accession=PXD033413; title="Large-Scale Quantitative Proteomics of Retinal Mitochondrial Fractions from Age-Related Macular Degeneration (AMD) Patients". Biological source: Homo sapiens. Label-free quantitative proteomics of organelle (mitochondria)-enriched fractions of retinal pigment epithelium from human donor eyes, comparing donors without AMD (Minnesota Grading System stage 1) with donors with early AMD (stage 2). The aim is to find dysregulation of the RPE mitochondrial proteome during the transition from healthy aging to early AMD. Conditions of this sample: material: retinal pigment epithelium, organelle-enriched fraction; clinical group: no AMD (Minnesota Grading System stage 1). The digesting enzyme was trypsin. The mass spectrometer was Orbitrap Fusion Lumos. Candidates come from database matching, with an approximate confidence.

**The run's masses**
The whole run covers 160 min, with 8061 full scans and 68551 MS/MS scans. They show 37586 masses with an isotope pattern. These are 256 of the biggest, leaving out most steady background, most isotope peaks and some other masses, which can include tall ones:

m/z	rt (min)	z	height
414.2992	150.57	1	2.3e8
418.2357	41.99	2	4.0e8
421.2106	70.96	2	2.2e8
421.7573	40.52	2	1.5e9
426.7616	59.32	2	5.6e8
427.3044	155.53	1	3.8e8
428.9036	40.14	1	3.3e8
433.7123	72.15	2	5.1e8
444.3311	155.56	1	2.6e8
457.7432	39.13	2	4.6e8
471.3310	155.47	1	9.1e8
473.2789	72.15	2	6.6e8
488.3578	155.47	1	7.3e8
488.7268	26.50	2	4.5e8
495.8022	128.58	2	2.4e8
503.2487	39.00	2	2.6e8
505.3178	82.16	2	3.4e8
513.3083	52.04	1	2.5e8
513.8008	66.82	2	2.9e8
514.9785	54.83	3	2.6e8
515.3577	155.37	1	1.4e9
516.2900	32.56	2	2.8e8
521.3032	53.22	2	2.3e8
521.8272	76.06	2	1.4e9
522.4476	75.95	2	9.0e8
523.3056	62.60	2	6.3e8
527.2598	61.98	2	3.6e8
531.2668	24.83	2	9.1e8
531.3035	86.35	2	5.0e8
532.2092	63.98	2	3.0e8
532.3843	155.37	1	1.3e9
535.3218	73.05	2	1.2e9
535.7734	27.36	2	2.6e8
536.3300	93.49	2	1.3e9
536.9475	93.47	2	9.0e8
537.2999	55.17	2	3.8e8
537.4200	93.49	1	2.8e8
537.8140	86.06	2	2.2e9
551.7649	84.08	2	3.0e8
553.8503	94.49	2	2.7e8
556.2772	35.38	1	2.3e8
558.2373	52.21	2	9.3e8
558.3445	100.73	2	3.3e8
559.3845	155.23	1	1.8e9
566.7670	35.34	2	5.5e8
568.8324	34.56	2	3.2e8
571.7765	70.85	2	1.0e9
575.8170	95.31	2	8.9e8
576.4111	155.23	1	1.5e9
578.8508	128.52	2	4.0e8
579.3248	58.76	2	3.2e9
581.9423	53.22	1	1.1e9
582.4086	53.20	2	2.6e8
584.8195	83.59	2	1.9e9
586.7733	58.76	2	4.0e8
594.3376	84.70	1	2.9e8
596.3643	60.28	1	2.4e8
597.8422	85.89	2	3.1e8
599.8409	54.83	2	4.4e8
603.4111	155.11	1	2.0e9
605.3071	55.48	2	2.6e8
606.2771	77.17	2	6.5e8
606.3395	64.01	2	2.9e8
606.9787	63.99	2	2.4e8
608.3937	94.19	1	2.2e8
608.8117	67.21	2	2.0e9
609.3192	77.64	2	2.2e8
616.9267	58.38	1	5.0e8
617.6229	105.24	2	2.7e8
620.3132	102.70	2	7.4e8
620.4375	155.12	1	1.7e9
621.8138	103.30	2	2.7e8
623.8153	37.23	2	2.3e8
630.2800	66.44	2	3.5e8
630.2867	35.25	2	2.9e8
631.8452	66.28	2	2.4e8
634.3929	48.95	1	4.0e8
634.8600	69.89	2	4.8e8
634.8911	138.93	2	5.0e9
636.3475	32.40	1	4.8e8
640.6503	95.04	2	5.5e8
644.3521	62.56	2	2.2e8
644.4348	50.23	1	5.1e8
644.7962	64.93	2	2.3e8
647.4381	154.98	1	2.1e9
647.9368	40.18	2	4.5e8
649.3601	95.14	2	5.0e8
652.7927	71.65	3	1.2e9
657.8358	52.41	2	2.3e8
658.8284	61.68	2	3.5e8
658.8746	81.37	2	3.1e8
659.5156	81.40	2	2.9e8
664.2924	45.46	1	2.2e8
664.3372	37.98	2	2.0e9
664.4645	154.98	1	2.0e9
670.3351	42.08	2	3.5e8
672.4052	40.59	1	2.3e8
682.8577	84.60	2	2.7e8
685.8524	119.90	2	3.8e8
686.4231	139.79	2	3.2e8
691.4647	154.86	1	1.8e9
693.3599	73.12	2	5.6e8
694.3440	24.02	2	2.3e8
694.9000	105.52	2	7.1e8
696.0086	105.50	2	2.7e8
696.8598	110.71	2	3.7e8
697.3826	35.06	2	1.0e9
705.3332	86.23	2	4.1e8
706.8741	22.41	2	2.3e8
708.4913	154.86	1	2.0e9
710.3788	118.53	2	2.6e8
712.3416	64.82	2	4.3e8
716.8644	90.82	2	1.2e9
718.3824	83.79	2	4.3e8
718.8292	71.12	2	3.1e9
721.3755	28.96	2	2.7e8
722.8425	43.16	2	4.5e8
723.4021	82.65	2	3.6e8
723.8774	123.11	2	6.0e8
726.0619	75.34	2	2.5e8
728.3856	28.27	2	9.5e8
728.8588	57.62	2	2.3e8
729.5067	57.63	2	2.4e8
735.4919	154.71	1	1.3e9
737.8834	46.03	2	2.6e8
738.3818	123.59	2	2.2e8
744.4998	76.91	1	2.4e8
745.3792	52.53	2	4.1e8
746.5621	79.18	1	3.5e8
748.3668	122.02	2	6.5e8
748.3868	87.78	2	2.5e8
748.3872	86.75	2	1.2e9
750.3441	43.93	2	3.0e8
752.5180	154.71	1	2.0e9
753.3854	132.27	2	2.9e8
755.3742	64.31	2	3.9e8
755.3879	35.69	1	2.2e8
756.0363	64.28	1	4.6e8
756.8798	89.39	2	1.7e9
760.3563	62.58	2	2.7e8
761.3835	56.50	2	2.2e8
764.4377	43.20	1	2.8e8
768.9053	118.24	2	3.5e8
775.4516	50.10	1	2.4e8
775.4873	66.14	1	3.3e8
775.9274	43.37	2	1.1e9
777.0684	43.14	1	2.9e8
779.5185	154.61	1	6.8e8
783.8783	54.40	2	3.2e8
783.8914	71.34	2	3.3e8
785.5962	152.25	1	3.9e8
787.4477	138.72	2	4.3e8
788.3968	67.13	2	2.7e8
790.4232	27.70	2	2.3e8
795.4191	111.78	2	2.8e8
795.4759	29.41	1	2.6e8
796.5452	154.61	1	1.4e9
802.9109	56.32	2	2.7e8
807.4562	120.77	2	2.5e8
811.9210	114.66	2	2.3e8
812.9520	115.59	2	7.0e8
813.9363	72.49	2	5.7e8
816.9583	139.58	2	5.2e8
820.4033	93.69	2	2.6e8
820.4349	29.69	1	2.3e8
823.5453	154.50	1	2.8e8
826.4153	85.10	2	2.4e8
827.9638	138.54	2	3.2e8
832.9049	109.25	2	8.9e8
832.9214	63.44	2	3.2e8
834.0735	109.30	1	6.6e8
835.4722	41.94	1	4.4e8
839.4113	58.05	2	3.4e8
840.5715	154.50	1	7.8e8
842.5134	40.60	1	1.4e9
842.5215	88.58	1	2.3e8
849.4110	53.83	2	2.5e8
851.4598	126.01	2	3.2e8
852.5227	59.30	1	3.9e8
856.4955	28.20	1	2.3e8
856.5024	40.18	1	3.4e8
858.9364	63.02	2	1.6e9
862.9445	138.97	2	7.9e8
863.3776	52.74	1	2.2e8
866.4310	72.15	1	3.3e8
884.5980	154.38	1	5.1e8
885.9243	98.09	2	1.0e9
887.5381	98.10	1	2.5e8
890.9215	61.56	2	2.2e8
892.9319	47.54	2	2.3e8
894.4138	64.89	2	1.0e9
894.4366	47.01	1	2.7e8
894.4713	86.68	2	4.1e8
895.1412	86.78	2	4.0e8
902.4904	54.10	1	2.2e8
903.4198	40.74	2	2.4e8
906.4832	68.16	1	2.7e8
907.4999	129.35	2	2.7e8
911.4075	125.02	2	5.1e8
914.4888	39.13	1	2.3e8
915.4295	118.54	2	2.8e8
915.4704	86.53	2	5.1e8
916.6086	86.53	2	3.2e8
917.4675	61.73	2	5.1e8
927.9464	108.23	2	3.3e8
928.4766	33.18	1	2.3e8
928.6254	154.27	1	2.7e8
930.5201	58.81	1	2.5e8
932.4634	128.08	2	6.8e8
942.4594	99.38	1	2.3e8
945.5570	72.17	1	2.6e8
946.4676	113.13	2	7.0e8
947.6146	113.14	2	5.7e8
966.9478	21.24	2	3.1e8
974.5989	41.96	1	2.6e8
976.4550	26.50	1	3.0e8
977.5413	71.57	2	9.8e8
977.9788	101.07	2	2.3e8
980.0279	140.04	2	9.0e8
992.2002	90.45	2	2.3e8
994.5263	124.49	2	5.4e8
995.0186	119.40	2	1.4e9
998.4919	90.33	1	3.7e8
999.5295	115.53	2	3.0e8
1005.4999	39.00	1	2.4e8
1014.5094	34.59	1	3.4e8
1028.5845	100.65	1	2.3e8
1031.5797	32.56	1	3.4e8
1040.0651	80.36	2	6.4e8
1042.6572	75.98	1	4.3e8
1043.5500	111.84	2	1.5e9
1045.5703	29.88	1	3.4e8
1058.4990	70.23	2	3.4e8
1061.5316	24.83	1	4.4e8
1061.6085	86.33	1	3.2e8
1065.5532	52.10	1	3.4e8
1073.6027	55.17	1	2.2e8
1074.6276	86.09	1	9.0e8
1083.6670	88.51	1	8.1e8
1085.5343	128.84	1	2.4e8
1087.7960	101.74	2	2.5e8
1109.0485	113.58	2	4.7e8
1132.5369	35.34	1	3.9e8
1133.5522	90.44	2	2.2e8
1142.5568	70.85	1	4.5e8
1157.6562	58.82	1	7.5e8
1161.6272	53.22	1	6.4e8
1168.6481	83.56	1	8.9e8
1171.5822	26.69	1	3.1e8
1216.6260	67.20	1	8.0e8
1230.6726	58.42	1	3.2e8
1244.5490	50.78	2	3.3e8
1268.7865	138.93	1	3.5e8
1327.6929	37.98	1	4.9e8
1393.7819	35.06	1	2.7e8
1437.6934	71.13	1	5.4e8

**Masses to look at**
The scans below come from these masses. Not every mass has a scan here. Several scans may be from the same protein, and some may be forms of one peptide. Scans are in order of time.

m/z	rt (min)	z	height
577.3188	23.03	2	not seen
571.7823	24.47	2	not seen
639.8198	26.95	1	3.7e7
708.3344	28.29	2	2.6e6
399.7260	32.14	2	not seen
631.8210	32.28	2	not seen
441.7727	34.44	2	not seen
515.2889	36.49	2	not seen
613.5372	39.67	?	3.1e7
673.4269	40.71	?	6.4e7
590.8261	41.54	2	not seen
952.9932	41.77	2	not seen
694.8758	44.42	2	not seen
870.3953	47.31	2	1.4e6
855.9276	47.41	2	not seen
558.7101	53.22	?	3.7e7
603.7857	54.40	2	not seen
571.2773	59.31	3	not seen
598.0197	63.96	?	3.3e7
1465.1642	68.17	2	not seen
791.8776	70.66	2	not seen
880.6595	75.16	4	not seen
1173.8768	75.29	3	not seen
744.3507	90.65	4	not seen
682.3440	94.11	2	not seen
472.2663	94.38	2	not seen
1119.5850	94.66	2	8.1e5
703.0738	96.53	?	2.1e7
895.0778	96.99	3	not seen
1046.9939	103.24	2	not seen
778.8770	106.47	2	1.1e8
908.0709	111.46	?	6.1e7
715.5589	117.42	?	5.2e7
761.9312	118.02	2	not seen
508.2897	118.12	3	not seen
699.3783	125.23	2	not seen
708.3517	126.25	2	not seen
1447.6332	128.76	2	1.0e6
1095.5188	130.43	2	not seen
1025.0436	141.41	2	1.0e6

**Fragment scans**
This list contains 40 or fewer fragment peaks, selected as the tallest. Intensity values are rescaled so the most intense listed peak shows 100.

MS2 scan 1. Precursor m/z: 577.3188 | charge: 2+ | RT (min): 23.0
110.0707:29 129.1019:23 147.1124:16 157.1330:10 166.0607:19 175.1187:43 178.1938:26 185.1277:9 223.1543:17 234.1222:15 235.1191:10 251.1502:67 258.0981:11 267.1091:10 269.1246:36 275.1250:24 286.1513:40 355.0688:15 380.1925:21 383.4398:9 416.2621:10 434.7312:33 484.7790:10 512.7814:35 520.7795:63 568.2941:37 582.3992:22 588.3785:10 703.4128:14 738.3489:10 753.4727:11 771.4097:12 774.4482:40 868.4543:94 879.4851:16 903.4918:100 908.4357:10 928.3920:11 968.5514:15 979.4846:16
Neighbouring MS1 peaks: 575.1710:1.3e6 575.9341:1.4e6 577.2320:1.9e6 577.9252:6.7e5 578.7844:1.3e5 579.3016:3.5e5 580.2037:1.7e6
Call: LHEADATLKR, high
Protein: Golgin subfamily A member 5 (GOLGA5, Q8TBA6)
Peaks accounted for:
175.12: y1+
588.38: y5+
703.41: y6+
774.45: y7+
903.49: y8+
520.78: y9++
251.15: b2+
380.19: b3+
738.35: b7+
223.15: a2+
267.11: internal-HE
110.07: immonium H

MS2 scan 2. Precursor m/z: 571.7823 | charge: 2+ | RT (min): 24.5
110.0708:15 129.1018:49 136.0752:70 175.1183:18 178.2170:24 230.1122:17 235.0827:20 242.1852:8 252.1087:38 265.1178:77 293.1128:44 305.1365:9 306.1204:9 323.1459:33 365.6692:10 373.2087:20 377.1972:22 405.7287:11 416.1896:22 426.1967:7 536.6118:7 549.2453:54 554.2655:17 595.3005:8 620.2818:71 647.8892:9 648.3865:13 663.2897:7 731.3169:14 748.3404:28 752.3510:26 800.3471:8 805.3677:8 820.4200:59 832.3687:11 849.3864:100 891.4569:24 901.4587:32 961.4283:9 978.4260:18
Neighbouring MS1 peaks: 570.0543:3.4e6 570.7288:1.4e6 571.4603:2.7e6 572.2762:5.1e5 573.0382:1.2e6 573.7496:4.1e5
Call: NHAPGATEAFK, fairly high
Protein: DnaJ homolog subfamily B member 12 (DNAJB12, Q9NXW2)
Peaks accounted for:
820.42: y8+
891.46: y9+
252.11: b2+
323.15: b3+
849.39: b9+
129.10: y1-H2O+
235.08: b2-NH3+
305.14: b3-H2O+
306.12: b3-NH3+
416.19: b9-H2O++
230.11: internal-GAT
110.07: immonium H

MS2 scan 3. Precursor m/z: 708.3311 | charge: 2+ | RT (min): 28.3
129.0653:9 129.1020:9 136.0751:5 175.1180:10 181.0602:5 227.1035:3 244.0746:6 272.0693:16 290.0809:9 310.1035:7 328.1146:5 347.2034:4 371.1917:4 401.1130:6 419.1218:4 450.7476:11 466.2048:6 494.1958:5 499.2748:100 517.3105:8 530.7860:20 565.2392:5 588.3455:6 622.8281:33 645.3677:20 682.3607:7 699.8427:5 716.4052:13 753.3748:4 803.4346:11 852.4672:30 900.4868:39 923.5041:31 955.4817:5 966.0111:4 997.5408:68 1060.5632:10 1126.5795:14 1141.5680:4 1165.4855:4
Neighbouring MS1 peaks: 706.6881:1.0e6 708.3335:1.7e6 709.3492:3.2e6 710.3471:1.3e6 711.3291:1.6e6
Call: unidentified

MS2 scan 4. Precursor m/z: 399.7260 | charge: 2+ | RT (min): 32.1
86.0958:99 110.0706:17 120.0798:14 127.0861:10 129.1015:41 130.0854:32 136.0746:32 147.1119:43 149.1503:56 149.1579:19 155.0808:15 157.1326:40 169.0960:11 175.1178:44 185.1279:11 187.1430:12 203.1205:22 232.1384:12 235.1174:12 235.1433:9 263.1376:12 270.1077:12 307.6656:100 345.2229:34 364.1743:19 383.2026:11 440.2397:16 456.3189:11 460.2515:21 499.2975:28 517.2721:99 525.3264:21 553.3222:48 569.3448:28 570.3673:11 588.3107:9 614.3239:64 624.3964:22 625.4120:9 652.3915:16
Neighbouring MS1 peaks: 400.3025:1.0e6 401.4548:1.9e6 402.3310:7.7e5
Call: LAPGDLGR, high
Protein: Chondroadherin-like protein (CHADL, Q6NUI6)
Peaks accounted for:
175.12: y1+
232.14: y2+
345.22: y3+
460.25: y4+
517.27: y5+
614.32: y6+
307.67: y6++
185.13: b2+
157.13: a2+
127.09: internal-PG-CO
155.08: internal-PG
169.10: internal-AP
270.11: internal-PGD
86.10: immonium L/I

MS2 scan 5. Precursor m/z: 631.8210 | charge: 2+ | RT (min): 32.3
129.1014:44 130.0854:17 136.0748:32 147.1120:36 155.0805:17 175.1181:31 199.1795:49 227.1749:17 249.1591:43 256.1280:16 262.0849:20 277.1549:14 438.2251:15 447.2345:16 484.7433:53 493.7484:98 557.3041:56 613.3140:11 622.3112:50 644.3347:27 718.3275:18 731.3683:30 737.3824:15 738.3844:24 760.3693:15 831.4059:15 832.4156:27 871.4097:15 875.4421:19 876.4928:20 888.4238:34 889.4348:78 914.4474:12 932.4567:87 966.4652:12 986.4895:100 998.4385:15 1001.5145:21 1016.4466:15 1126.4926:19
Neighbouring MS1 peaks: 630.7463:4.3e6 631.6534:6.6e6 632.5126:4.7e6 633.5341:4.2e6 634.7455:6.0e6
Call: IYPGTSSPAVDR, high
Protein: Retinal-specific phospholipid-transporting ATPase ABCA4 (ABCA4, P78363)
Peaks accounted for:
175.12: y1+
557.30: y5+
644.33: y6+
731.37: y7+
832.42: y8+
889.43: y9+
986.49: y10+
493.75: y10++
277.15: b2+
484.74: y10-H2O++
249.16: a2+
155.08: internal-PG
256.13: internal-PGT
136.07: immonium Y

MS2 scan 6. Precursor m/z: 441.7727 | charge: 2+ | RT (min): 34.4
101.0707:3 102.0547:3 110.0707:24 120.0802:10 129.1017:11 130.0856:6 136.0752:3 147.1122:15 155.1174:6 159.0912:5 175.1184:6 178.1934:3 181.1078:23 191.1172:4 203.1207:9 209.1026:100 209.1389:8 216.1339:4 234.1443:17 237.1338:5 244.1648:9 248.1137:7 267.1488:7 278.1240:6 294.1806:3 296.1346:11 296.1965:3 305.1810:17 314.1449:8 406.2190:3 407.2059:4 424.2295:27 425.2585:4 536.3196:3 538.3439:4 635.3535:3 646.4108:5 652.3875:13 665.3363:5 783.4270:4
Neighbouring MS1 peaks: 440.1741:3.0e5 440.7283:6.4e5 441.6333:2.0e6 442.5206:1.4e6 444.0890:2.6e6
Call: HVLSVLSK, high
Protein: Glutathione synthetase (GSS, P48637)
Peaks accounted for:
147.11: y1+
234.14: y2+
646.41: y6+
237.13: b2+
536.32: b5+
129.10: y1-H2O+
130.09: y1-NH3+
216.13: y2-H2O+
209.14: a2+
110.07: immonium H
Likely also present: VMNILHR (2+, m/z 441.75): y1+ 175.12, y3+ 425.26, y4+ 538.34, y5+ 652.39, y6+ 783.43

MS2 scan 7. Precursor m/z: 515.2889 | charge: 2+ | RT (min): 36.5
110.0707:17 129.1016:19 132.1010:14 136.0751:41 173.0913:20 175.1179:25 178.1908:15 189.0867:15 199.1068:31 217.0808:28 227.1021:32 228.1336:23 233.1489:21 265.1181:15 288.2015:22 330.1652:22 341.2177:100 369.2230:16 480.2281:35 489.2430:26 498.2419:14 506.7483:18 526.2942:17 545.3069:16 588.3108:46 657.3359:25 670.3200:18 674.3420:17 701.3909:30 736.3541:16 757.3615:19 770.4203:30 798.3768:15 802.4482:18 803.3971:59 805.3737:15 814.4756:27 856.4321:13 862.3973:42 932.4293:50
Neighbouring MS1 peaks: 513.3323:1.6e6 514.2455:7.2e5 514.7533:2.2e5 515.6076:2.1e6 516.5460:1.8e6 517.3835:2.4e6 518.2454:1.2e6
Call: LNANYIPPK, fairly high
Protein: Unconventional myosin-VIIa (MYO7A, Q13402)
Peaks accounted for:
341.22: y3+
802.45: y7+
228.13: b2+
129.10: y1-H2O+
136.08: immonium Y

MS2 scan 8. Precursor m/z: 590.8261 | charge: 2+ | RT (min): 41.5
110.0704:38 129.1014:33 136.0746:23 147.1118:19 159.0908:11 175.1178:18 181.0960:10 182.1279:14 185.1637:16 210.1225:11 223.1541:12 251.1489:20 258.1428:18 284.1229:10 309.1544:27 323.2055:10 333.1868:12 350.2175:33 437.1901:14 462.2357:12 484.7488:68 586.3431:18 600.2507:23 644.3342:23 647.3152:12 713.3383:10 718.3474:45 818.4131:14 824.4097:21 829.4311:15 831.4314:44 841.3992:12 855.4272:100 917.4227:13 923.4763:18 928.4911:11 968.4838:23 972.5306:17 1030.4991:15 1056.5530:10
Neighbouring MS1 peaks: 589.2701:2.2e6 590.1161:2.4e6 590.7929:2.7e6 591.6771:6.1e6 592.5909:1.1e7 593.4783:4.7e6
Call: VIHLAGQWEK, high
Protein: Coiled-coil domain-containing protein 22 (CCDC22, O60826)
Peaks accounted for:
147.11: y1+
462.24: y3+
647.32: y5+
718.35: y6+
831.43: y7+
968.48: y8+
484.75: y8++
350.22: b3+
129.10: y1-H2O+
258.14: y2-H2O+
185.16: a2+
110.07: immonium H
159.09: immonium W
Likely also present: HGNQYIQVNEPWKR (3+, m/z 590.30): y1+ 175.12, b4+ 437.19, y4+ 586.34, b5+ 600.25, y6+ 829.43, y7+ 928.49, y8+ 1056.55

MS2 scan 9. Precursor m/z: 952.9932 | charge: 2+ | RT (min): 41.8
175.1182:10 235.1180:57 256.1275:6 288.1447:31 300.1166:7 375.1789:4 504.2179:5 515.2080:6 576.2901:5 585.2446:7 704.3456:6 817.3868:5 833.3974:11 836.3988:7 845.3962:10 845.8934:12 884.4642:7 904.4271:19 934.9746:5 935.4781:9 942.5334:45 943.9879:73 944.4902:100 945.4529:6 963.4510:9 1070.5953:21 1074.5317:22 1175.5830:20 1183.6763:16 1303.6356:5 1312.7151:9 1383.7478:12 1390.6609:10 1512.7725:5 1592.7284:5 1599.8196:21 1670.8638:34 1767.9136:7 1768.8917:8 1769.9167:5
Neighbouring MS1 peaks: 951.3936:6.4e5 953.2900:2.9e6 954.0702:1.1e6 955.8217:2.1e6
Call: HPASEAEIQPQTQVTLR, high
Protein: Inactive tyrosine-protein kinase 7 (PTK7, Q13308)
Peaks accounted for:
175.12: y1+
942.53: y8+
1070.60: y9+
1183.68: y10+
1312.72: y11+
1383.75: y12+
1599.82: y14+
1670.86: y15+
1767.91: y16+
884.46: y16++
235.12: b2+
963.45: b9+
288.14: b3-H2O+
375.18: b4-H2O+
504.22: b5-H2O+
817.39: b8-H2O+
943.99: parent-H2O++
256.13: internal-PAS
585.24: internal-PASEAE
944.49: parent-H2O++ isotope

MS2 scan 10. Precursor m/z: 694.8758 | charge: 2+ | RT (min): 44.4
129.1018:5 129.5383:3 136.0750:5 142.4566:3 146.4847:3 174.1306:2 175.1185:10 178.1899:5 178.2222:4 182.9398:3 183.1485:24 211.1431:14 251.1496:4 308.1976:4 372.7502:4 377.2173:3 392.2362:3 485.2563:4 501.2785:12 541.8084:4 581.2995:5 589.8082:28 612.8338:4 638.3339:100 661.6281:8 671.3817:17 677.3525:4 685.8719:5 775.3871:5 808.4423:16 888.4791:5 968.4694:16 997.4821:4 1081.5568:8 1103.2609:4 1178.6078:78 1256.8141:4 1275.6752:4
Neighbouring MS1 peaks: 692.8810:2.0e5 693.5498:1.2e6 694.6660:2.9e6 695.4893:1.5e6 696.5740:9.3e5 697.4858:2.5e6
Call: LPPLC(cam)HGLPTQR, high
Protein: Thioredoxin-related transmembrane protein 2 (TMX2, Q9Y320)
Peaks accounted for:
175.12: y1+
501.28: y4+
671.38: y6+
808.44: y7+
968.47: y8+
1081.56: y9+
1178.61: y10+
589.81: y10++
1275.68: y11+
638.33: y11++
211.14: b2+
308.20: b3+
775.39: b7+
888.48: b8+
581.30: y10-NH3++
183.15: a2+
685.87: parent-H2O++

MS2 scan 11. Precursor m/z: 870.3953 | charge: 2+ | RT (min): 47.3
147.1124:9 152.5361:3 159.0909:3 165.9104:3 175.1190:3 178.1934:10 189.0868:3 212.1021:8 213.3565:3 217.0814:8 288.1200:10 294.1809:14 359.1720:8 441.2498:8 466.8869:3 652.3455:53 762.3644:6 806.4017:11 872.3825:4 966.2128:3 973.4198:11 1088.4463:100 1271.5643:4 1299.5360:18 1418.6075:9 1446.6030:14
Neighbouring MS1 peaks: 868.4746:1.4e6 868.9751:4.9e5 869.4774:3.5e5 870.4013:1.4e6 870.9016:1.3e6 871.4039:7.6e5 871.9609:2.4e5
Call: SEAVADREDDPNFFK, high
Protein: Glutamate dehydrogenase 1, mitochondrial (GLUD1, P00367)
Peaks accounted for:
147.11: y1+
294.18: y2+
441.25: y3+
652.35: y5+
762.36: y13++
217.08: b2+
288.12: b3+
973.42: b9+
1088.45: b10+
1299.54: b12+
1446.60: b13+
189.09: a2+
1418.61: a13+
212.10: internal-PN
359.17: internal-PNF

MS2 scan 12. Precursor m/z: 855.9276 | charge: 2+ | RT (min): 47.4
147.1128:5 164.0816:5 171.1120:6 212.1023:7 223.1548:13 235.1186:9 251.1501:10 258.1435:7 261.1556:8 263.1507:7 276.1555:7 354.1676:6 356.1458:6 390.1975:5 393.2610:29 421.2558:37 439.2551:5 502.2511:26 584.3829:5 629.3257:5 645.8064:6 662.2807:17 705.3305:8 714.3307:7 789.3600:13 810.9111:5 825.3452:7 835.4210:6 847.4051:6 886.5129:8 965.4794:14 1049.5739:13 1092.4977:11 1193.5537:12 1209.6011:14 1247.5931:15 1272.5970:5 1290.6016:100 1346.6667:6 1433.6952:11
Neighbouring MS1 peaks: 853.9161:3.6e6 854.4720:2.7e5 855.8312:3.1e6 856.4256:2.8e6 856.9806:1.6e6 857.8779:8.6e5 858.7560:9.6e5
Call: AVLHPTGPLYC(cam)PEEK, high
Protein: Mitochondrial Rho GTPase 1 (RHOT1, Q8IXI2)
Peaks accounted for:
147.11: y1+
276.16: y2+
502.25: y4+
662.28: y5+
825.35: y6+
1092.50: y9+
1193.55: y10+
1290.60: y11+
645.81: y11++
714.33: y12++
171.11: b2+
421.26: b4+
886.51: b9+
1049.57: b10+
1209.60: b11+
258.14: y2-H2O+
1272.60: y11-H2O+
705.33: y12-H2O++
393.26: a4+
847.41: parent-NH3++
223.15: internal-LH-CO
235.12: internal-HP
251.15: internal-LH
356.15: internal-PEE
629.33: internal-PTGPLY
Likely also present: MSGEC(cam)APNVSVSVSTSHTTISGGGSR (3+, m/z 855.72): y9+ 835.42, y13+ 1247.59, y14+ 1346.67, y15+ 1433.70

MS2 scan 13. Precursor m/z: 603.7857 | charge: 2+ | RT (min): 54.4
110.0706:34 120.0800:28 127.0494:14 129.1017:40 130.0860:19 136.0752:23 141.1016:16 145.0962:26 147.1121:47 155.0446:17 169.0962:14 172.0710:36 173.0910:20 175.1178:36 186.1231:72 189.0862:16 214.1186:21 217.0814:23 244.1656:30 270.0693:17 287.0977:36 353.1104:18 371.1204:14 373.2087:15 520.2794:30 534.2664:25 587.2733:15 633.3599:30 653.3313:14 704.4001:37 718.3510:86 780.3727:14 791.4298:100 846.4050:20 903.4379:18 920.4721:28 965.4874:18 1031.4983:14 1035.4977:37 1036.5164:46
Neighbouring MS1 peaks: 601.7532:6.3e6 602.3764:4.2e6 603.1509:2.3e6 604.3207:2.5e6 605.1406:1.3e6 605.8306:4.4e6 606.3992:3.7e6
Call: GNDESAIEMIK, high
Protein: WD repeat-containing protein 11 (WDR11, Q9BZH6)
Peaks accounted for:
147.11: y1+
520.28: y4+
633.36: y5+
704.40: y6+
791.43: y7+
920.47: y8+
1035.50: y9+
172.07: b2+
287.10: b3+
129.10: y1-H2O+
130.09: y1-NH3+
903.44: y8-NH3+
155.04: b2-NH3+
270.07: b3-NH3+

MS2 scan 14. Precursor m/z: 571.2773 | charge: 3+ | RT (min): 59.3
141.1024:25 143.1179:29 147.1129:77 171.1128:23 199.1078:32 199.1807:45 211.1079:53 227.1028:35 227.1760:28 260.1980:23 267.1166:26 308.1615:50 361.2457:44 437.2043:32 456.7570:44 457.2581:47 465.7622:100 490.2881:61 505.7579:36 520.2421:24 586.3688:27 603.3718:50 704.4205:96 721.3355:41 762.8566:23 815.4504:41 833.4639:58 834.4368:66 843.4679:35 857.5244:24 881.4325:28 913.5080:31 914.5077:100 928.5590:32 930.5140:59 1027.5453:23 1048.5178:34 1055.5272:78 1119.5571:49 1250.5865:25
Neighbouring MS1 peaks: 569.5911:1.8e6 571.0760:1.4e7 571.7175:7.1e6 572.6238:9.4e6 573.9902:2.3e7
Call: VAQYMADVLEDSKDK, high
Protein: V-type proton ATPase subunit C 1 (ATP6V1C1, P21283)
Peaks accounted for:
147.11: y1+
721.34: y6+
1048.52: y9+
1119.56: y10+
1250.59: y11+
171.11: b2+
762.86: y13-NH3++
143.12: a2+

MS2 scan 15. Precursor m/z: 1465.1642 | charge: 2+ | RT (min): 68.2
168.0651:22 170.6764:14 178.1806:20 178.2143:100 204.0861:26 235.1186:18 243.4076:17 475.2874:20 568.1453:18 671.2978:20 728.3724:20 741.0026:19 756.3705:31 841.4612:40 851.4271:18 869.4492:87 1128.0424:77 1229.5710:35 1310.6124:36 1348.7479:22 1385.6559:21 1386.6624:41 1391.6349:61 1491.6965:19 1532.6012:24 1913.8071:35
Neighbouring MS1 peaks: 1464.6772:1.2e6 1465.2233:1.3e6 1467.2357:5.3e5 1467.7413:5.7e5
Call: unknown

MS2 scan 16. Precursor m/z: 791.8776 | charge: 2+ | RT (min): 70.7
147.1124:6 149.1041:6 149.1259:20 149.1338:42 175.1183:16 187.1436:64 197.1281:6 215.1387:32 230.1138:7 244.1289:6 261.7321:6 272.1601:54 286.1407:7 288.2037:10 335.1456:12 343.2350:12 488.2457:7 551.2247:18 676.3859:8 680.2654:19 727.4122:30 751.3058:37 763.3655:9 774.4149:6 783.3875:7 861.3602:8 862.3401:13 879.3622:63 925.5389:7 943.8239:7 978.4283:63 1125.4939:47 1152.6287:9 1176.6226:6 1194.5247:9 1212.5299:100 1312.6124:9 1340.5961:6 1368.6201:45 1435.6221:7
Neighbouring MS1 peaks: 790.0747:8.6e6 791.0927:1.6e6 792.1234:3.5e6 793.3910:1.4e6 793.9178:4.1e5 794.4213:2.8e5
Call: TLGVSFVQAESEC(cam)R, high
Protein: Coiled-coil domain-containing protein 22 (CCDC22, O60826)
Peaks accounted for:
175.12: y1+
335.15: y2+
551.22: y4+
680.27: y5+
751.31: y6+
879.36: y7+
978.43: y8+
1125.49: y9+
1212.53: y10+
1368.62: y12+
215.14: b2+
272.16: b3+
862.34: y7-NH3+
1194.52: y10-H2O+
197.13: b2-H2O+
187.14: a2+
244.13: internal-GVS

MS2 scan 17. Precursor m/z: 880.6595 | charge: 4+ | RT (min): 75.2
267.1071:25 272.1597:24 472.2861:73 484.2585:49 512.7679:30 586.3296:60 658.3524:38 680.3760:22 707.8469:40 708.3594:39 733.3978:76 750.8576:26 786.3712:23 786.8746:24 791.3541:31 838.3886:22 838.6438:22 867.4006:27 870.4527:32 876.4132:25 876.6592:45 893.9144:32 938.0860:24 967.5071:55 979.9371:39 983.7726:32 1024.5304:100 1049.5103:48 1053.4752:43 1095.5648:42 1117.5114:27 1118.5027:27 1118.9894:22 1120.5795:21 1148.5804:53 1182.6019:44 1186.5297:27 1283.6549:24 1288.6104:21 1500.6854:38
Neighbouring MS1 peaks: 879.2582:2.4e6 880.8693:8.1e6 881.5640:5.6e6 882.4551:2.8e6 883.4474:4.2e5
Call: GLTEGLHGFHVHEFGDNTAGC(cam)TSAGPHFNPLSR, high
Protein: Superoxide dismutase [Cu-Zn] (SOD1, P00441)
Peaks accounted for:
472.29: y4+
586.33: y5+
733.40: y6+
870.45: y7+
967.51: y8+
484.26: y8++
1024.53: y9+
512.77: y9++
1095.56: y10+
1182.60: y11+
1283.65: y12+
1500.69: y14+
750.86: y14++
786.37: y15++
893.91: y17++
979.94: y19++
1053.48: y20++
1186.53: y22++
791.35: y22+++
938.09: y26+++
983.77: y27+++
272.16: b3+
708.36: b7+
1049.51: b10+
1148.58: b11+
707.85: b13++
867.40: b16++
1118.99: b21++
1120.58: a11+
876.41: parent-NH3++++
267.11: internal-HE
786.87: y15++ isotope
876.66: parent-NH3++++ isotope

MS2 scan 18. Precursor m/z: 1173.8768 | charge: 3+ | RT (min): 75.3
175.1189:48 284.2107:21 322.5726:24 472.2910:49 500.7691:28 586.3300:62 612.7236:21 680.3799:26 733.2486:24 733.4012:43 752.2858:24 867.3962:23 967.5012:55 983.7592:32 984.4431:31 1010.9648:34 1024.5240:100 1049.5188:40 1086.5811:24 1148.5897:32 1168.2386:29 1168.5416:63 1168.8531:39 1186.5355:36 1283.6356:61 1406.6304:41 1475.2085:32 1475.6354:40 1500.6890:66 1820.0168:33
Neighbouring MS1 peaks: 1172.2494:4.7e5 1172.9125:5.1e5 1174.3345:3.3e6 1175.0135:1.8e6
The same neutral mass as scan 17, in a different charge state and at about the same time. The peaks in common include scan 17's y4+, y5+, y6+, y8+, y9+, y12+, y14+ and y22++.
Call: GLTEGLHGFHVHEFGDNTAGC(cam)TSAGPHFNPLSR, fairly high
Protein: Superoxide dismutase [Cu-Zn] (SOD1, P00441)
Peaks accounted for:
175.12: y1+
472.29: y4+
586.33: y5+
733.40: y6+
967.50: y8+
1024.52: y9+
1283.64: y12+
1500.69: y14+
1186.54: y22++
1406.63: y26++
1049.52: b10+
1148.59: b11+
867.40: b16++

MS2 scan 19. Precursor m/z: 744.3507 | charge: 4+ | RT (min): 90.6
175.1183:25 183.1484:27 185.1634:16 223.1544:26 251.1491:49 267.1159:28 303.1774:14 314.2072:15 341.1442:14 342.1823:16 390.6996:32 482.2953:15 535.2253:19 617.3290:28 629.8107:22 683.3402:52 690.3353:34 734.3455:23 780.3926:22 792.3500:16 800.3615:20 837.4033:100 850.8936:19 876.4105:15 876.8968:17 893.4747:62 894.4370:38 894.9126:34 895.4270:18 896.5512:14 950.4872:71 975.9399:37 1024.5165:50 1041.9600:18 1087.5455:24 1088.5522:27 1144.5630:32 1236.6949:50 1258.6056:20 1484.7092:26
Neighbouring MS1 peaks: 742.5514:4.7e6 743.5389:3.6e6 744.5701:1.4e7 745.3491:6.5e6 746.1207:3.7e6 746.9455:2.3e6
Call: YKVEYPIMYSTDPENGHIFNC(cam)IQR, high
Protein: Glutathione S-transferase 3, mitochondrial (MGST3, O14880)
Peaks accounted for:
175.12: y1+
303.18: y2+
690.34: y5+
837.40: y6+
950.49: y7+
1087.55: y8+
1144.56: y9+
1258.61: y10+
629.81: y10++
1484.71: y12+
850.89: y14++
975.94: y16++
683.34: b5+
780.39: b6+
390.70: b6++
893.47: b7+
1024.52: b8+
734.35: y12-NH3++
223.15: internal-HI-CO
251.15: internal-HI
341.14: internal-PEN
342.18: internal-PIM
535.23: internal-PENGH
1088.55: y8+ isotope

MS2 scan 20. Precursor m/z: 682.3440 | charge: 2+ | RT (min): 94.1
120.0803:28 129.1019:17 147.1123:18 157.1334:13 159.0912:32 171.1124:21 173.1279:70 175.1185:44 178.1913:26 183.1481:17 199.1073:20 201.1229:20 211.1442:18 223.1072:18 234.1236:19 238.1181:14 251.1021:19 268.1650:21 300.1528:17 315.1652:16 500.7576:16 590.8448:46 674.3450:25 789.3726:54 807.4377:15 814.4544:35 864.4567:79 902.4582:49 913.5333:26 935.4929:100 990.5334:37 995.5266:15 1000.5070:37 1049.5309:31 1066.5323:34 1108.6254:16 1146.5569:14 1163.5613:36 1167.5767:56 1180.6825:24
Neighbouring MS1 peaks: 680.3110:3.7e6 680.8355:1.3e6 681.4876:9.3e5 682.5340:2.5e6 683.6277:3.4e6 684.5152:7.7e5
Call: SLNFLDQELER, high
Protein: Adenylate cyclase type 9 (ADCY9, O60503)
Peaks accounted for:
175.12: y1+
674.35: y5+
789.37: y6+
902.46: y7+
1049.53: y8+
1163.56: y9+
201.12: b2+
315.17: b3+
173.13: a2+
120.08: immonium F

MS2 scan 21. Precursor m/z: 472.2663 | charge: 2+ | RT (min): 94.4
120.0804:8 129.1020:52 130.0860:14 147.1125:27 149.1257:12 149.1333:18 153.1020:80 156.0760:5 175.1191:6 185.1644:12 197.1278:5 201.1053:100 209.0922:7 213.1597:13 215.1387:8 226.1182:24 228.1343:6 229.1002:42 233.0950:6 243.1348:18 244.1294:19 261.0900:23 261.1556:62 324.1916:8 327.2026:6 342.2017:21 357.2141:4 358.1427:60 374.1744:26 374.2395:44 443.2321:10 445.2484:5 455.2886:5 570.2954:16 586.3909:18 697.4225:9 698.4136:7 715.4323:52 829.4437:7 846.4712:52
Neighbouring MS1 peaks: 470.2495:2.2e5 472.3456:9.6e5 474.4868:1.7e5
Call: PMEIVLNK, high
Protein: Hypoxia up-regulated protein 1 (HYOU1, Q9Y4L1)
Peaks accounted for:
147.11: y1+
261.16: y2+
374.24: y3+
586.39: y5+
715.43: y6+
846.47: y7+
229.10: b2+
358.14: b3+
570.30: b5+
129.10: y1-H2O+
130.09: y1-NH3+
244.13: y2-NH3+
357.21: y3-NH3+
697.42: y6-H2O+
698.41: y6-NH3+
829.44: y7-NH3+
201.11: a2+
185.16: internal-IV-CO
213.16: internal-IV
215.14: internal-EI-CO
228.13: internal-LN
233.10: internal-ME-CO
243.13: internal-EI
261.09: internal-ME
324.19: internal-EIV-H2O
327.20: internal-VLN
342.20: internal-EIV
374.17: internal-MEI
455.29: internal-EIVL

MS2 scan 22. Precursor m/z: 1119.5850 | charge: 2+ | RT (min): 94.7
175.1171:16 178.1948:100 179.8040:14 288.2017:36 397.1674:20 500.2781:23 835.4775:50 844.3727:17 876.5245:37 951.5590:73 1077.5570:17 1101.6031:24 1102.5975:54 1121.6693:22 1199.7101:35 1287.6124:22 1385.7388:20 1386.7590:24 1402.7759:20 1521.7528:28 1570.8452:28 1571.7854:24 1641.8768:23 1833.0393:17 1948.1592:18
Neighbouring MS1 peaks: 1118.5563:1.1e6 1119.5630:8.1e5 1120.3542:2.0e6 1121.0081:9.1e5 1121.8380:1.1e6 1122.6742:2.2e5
Call: MQHSLAGQTYAVPLIQPDLR, fairly high
Protein: WAS protein family homolog 2 (WASH2P, Q6VEQ5) (or a close relative)
Peaks accounted for:
175.12: y1+
288.20: y2+
500.28: y4+
951.56: y8+
1121.67: y10+
1570.85: y14+
1641.88: y15+
397.17: b3+
1287.61: b12+

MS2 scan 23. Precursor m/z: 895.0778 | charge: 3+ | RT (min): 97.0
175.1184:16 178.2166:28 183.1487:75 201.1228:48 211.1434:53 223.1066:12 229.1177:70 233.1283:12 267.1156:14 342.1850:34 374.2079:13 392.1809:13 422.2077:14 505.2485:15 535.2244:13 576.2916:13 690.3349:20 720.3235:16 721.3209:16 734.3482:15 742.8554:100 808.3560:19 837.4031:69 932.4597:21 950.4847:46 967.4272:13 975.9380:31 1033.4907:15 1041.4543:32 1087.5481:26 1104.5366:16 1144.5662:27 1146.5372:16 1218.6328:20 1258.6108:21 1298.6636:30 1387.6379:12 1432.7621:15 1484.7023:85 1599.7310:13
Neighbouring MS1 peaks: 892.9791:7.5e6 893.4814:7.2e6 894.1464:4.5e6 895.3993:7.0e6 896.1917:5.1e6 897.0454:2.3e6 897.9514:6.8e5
Against scan 19, this peptide measures about 291.16 Da lighter. The peaks in common include that scan's y5+, y6+, y7+, y8+, y9+, y10+, y12+ and y16++. Shifted by that mass: that scan's b5+ to 392.18 (b3+ here).
Call: VEYPIMYSTDPENGHIFNC(cam)IQR, high
Protein: Glutathione S-transferase 3, mitochondrial (MGST3, O14880)
Peaks accounted for:
175.12: y1+
576.29: y4+
690.33: y5+
837.40: y6+
950.48: y7+
1087.55: y8+
1144.57: y9+
1258.61: y10+
1484.70: y12+
742.86: y12++
1599.73: y13+
975.94: y16++
1041.45: y17++
1146.54: y19++
229.12: b2+
392.18: b3+
734.35: y12-NH3++
967.43: y16-NH3++
201.12: a2+
183.15: internal-PI-CO
211.14: internal-PI
342.19: internal-PIM
374.21: internal-YPI
505.25: internal-YPIM
535.22: internal-PENGH

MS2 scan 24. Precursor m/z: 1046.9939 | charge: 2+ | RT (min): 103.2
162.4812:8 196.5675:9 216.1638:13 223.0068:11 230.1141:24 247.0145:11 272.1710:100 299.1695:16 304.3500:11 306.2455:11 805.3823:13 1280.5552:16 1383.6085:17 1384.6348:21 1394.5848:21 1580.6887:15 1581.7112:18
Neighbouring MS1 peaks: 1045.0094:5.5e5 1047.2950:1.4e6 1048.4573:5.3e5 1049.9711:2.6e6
Call: AVTQISVDLMDDYPASDPR, low
Protein: Nuclear pore complex protein Nup133 (NUP133, Q8WUM0), if the peptide is right
Peaks accounted for:
272.17: y2+
805.38: y7+
1394.58: y12+
1580.69: y14+
230.11: internal-TQ

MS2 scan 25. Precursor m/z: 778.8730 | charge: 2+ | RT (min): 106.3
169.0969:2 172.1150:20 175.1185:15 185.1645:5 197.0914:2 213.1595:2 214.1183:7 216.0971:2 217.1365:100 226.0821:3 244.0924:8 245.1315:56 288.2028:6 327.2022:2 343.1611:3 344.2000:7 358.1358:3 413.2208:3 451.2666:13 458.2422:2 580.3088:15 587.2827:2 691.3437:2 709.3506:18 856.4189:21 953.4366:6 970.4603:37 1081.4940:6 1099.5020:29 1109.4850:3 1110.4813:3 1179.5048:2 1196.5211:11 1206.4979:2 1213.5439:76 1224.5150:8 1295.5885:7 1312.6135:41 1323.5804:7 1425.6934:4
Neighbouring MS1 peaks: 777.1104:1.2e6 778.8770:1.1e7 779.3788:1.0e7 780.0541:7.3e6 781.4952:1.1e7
Call: MLVNENFEEYLR, high
Protein: Retinol-binding protein 1 (RBP1, P09455)
Peaks accounted for:
175.12: y1+
288.20: y2+
451.27: y3+
580.31: y4+
709.35: y5+
856.42: y6+
970.46: y7+
1099.50: y8+
1213.54: y9+
1312.61: y10+
1425.69: y11+
245.13: b2+
344.20: b3+
458.24: b4+
587.28: b5+
691.34: y5-H2O+
953.44: y7-NH3+
1081.49: y8-H2O+
1196.52: y9-NH3+
1295.59: y10-NH3+
217.14: a2+
185.16: internal-LV-CO
213.16: internal-LV
214.12: internal-VN
216.10: internal-NE-CO
226.08: internal-NE-H2O
244.09: internal-NE
327.20: internal-LVN
343.16: internal-VNE
358.14: internal-NEN

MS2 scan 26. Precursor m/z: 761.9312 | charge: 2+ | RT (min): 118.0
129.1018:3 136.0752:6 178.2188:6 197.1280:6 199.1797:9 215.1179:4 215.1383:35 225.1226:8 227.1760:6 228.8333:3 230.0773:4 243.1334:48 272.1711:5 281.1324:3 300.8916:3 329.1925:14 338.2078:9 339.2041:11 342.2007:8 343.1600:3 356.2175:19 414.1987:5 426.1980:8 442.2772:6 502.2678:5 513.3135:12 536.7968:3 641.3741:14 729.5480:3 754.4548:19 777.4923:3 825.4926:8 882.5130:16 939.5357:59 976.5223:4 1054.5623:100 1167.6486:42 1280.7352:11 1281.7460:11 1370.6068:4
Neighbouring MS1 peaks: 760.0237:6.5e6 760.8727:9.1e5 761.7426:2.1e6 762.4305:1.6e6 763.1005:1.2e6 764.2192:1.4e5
Call: ELLLDGGALQALGPR, high
Protein: Chondroadherin-like protein (CHADL, Q6NUI6)
Peaks accounted for:
272.17: y2+
329.19: y3+
442.28: y4+
513.31: y5+
641.37: y6+
754.45: y7+
825.49: y8+
882.51: y9+
939.54: y10+
1054.56: y11+
1167.65: y12+
1280.74: y13+
243.13: b2+
356.22: b3+
225.12: b2-H2O+
338.21: b3-H2O+
215.14: a2+
199.18: internal-LL-CO
227.18: internal-LL
230.08: internal-DGG
339.20: internal-ALGP
342.20: internal-LLD
343.16: internal-LDGG
1281.75: y13+ isotope

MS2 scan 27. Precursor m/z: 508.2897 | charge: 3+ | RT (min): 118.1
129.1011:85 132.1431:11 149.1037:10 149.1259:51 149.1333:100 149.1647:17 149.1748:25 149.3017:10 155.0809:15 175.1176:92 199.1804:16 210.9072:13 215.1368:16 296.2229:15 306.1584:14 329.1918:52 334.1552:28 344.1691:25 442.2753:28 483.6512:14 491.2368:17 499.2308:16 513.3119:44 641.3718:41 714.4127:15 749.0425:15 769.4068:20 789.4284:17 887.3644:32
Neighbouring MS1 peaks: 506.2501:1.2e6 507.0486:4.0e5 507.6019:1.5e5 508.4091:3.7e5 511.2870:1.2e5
The same neutral mass as scan 26, at another charge and at about the same time. The peaks in common include scan 26's y3+, y4+, y5+ and y6+.
Call: ELLLDGGALQALGPR, fairly high
Protein: Chondroadherin-like protein (CHADL, Q6NUI6)
Peaks accounted for:
175.12: y1+
329.19: y3+
442.28: y4+
513.31: y5+
641.37: y6+
769.41: b8+
215.14: a2+

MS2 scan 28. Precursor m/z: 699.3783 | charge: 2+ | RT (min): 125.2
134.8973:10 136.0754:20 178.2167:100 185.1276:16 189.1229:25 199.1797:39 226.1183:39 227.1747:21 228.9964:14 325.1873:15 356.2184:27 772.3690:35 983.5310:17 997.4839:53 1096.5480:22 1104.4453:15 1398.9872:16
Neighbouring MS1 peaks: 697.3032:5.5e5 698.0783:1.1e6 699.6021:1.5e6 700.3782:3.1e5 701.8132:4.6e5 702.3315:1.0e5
Call: LLEVSDDPQVLAV, high
Protein: V-type proton ATPase subunit H (ATP6V1H, Q9UI12)
Peaks accounted for:
189.12: y2+
227.17: b2+
356.22: b3+
772.37: b7+
997.48: b9+
1096.55: b10+
199.18: a2+
185.13: internal-LA
226.12: internal-PQ
325.19: internal-PQV

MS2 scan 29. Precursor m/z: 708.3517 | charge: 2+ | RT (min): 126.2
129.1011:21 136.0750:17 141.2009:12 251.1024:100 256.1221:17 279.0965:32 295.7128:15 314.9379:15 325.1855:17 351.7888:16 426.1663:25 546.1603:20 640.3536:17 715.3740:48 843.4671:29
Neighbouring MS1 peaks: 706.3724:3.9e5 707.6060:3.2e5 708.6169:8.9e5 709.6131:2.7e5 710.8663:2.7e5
Call: DYFFKPPINQF, fairly high
Protein: Adenylate cyclase type 9 (ADCY9, O60503)
Peaks accounted for:
715.37: y6+
843.47: y7+
279.10: b2+
426.17: b3+
251.10: a2+
325.19: internal-PIN
136.08: immonium Y

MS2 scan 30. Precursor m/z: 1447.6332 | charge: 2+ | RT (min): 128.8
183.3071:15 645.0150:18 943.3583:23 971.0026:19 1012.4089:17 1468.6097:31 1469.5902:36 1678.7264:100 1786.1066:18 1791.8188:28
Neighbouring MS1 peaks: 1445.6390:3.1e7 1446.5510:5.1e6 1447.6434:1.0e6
Call: EMVEEDLDAALPLPDEDEEDLSEYK, low
Protein: Unconventional myosin-VIIa (MYO7A, Q13402), if the peptide is right
Peaks accounted for:
1468.61: y12+
1678.73: y14+
1791.82: y15+
943.36: b8-H2O+

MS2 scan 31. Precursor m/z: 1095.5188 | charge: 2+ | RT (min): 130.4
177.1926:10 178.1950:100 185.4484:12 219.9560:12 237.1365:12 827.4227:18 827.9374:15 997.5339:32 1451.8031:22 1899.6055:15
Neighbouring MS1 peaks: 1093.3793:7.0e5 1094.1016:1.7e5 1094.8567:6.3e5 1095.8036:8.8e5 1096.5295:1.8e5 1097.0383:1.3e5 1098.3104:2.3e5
Call: DHISRAFAVQFDSPEWER, low
Protein: SH2 domain-containing adapter protein D (SHD, Q96IW2), if the peptide is right
Peaks accounted for:
827.42: b7+
997.53: b9+

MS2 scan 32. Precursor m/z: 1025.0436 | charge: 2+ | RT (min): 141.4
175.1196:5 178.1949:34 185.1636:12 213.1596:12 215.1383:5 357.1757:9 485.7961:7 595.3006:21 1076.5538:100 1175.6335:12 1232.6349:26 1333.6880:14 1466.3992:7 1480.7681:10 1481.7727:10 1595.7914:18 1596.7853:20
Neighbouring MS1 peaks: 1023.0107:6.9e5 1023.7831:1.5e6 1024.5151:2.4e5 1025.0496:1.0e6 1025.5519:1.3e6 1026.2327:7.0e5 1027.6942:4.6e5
Call: VILQDFTGVPAVVDFAAMR, high
Protein: Cytoplasmic aconitate hydratase (ACO1, P21399)
Peaks accounted for:
175.12: y1+
595.30: y5+
1076.55: y10+
1175.63: y11+
1232.63: y12+
1333.69: y13+
1480.77: y14+
1595.79: y15+
213.16: b2+
185.16: a2+
357.18: internal-LQD
1481.77: y14+ isotope
1596.79: y15+ isotope

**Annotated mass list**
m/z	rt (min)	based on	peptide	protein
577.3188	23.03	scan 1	LHEADATLKR	GOLGA5
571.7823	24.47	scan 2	NHAPGATEAFK	DNAJB12
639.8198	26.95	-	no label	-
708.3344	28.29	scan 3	no label	-
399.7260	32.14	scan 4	LAPGDLGR	CHADL
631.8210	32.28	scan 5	IYPGTSSPAVDR	ABCA4
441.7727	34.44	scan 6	HVLSVLSK	GSS
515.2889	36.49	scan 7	LNANYIPPK	MYO7A
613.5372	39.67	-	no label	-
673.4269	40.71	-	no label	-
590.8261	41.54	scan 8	VIHLAGQWEK	CCDC22
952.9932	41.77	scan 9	HPASEAEIQPQTQVTLR	PTK7
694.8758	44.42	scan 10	LPPLC(cam)HGLPTQR	TMX2
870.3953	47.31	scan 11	SEAVADREDDPNFFK	GLUD1
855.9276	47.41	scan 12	AVLHPTGPLYC(cam)PEEK	RHOT1
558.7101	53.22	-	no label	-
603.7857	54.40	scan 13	GNDESAIEMIK	WDR11
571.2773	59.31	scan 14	VAQYMADVLEDSKDK	ATP6V1C1
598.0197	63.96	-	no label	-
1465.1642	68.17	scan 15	no label	-
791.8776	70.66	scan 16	TLGVSFVQAESEC(cam)R	CCDC22
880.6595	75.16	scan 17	GLTEGLHGFHVHEFGDNTAGC(cam)TSAGPHFNPLSR	SOD1
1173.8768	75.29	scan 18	GLTEGLHGFHVHEFGDNTAGC(cam)TSAGPHFNPLSR	SOD1
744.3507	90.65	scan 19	YKVEYPIMYSTDPENGHIFNC(cam)IQR	MGST3
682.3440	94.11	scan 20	SLNFLDQELER	ADCY9
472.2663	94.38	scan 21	PMEIVLNK	HYOU1
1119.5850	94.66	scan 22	MQHSLAGQTYAVPLIQPDLR	WASH2P (or a close relative)
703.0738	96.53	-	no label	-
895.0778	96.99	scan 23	VEYPIMYSTDPENGHIFNC(cam)IQR	MGST3
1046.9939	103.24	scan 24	AVTQISVDLMDDYPASDPR (uncertain)	NUP133, if the peptide is right
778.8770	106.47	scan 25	MLVNENFEEYLR	RBP1
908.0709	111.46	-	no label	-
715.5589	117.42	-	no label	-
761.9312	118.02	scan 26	ELLLDGGALQALGPR	CHADL
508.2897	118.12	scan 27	ELLLDGGALQALGPR	CHADL
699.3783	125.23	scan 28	LLEVSDDPQVLAV	ATP6V1H
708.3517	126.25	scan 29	DYFFKPPINQF	ADCY9
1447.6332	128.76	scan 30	EMVEEDLDAALPLPDEDEEDLSEYK (uncertain)	MYO7A, if the peptide is right
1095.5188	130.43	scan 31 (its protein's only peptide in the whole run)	DHISRAFAVQFDSPEWER (uncertain)	SHD, if the peptide is right (rests on one peptide)
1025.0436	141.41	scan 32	VILQDFTGVPAVVDFAAMR	ACO1

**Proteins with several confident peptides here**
- Scans 4, 26 and 27: 2 peptides of Chondroadherin-like protein (CHADL, Q6NUI6). These scans cover residues 258-272 and 536-543 of its 762 residues.
- Scans 8 and 16: 2 peptides of Coiled-coil domain-containing protein 22 (CCDC22, O60826). These scans cover residues 357-370 and 414-423 of its 627 residues.
- Scans 19 and 23: 2 peptides of Glutathione S-transferase 3, mitochondrial (MGST3, O14880). These scans cover residues 36-59 of its 152 residues.
- Scans 20 and 29: 2 peptides of Adenylate cyclase type 9 (ADCY9, O60503). These scans cover residues 740-761 of its 1353 residues.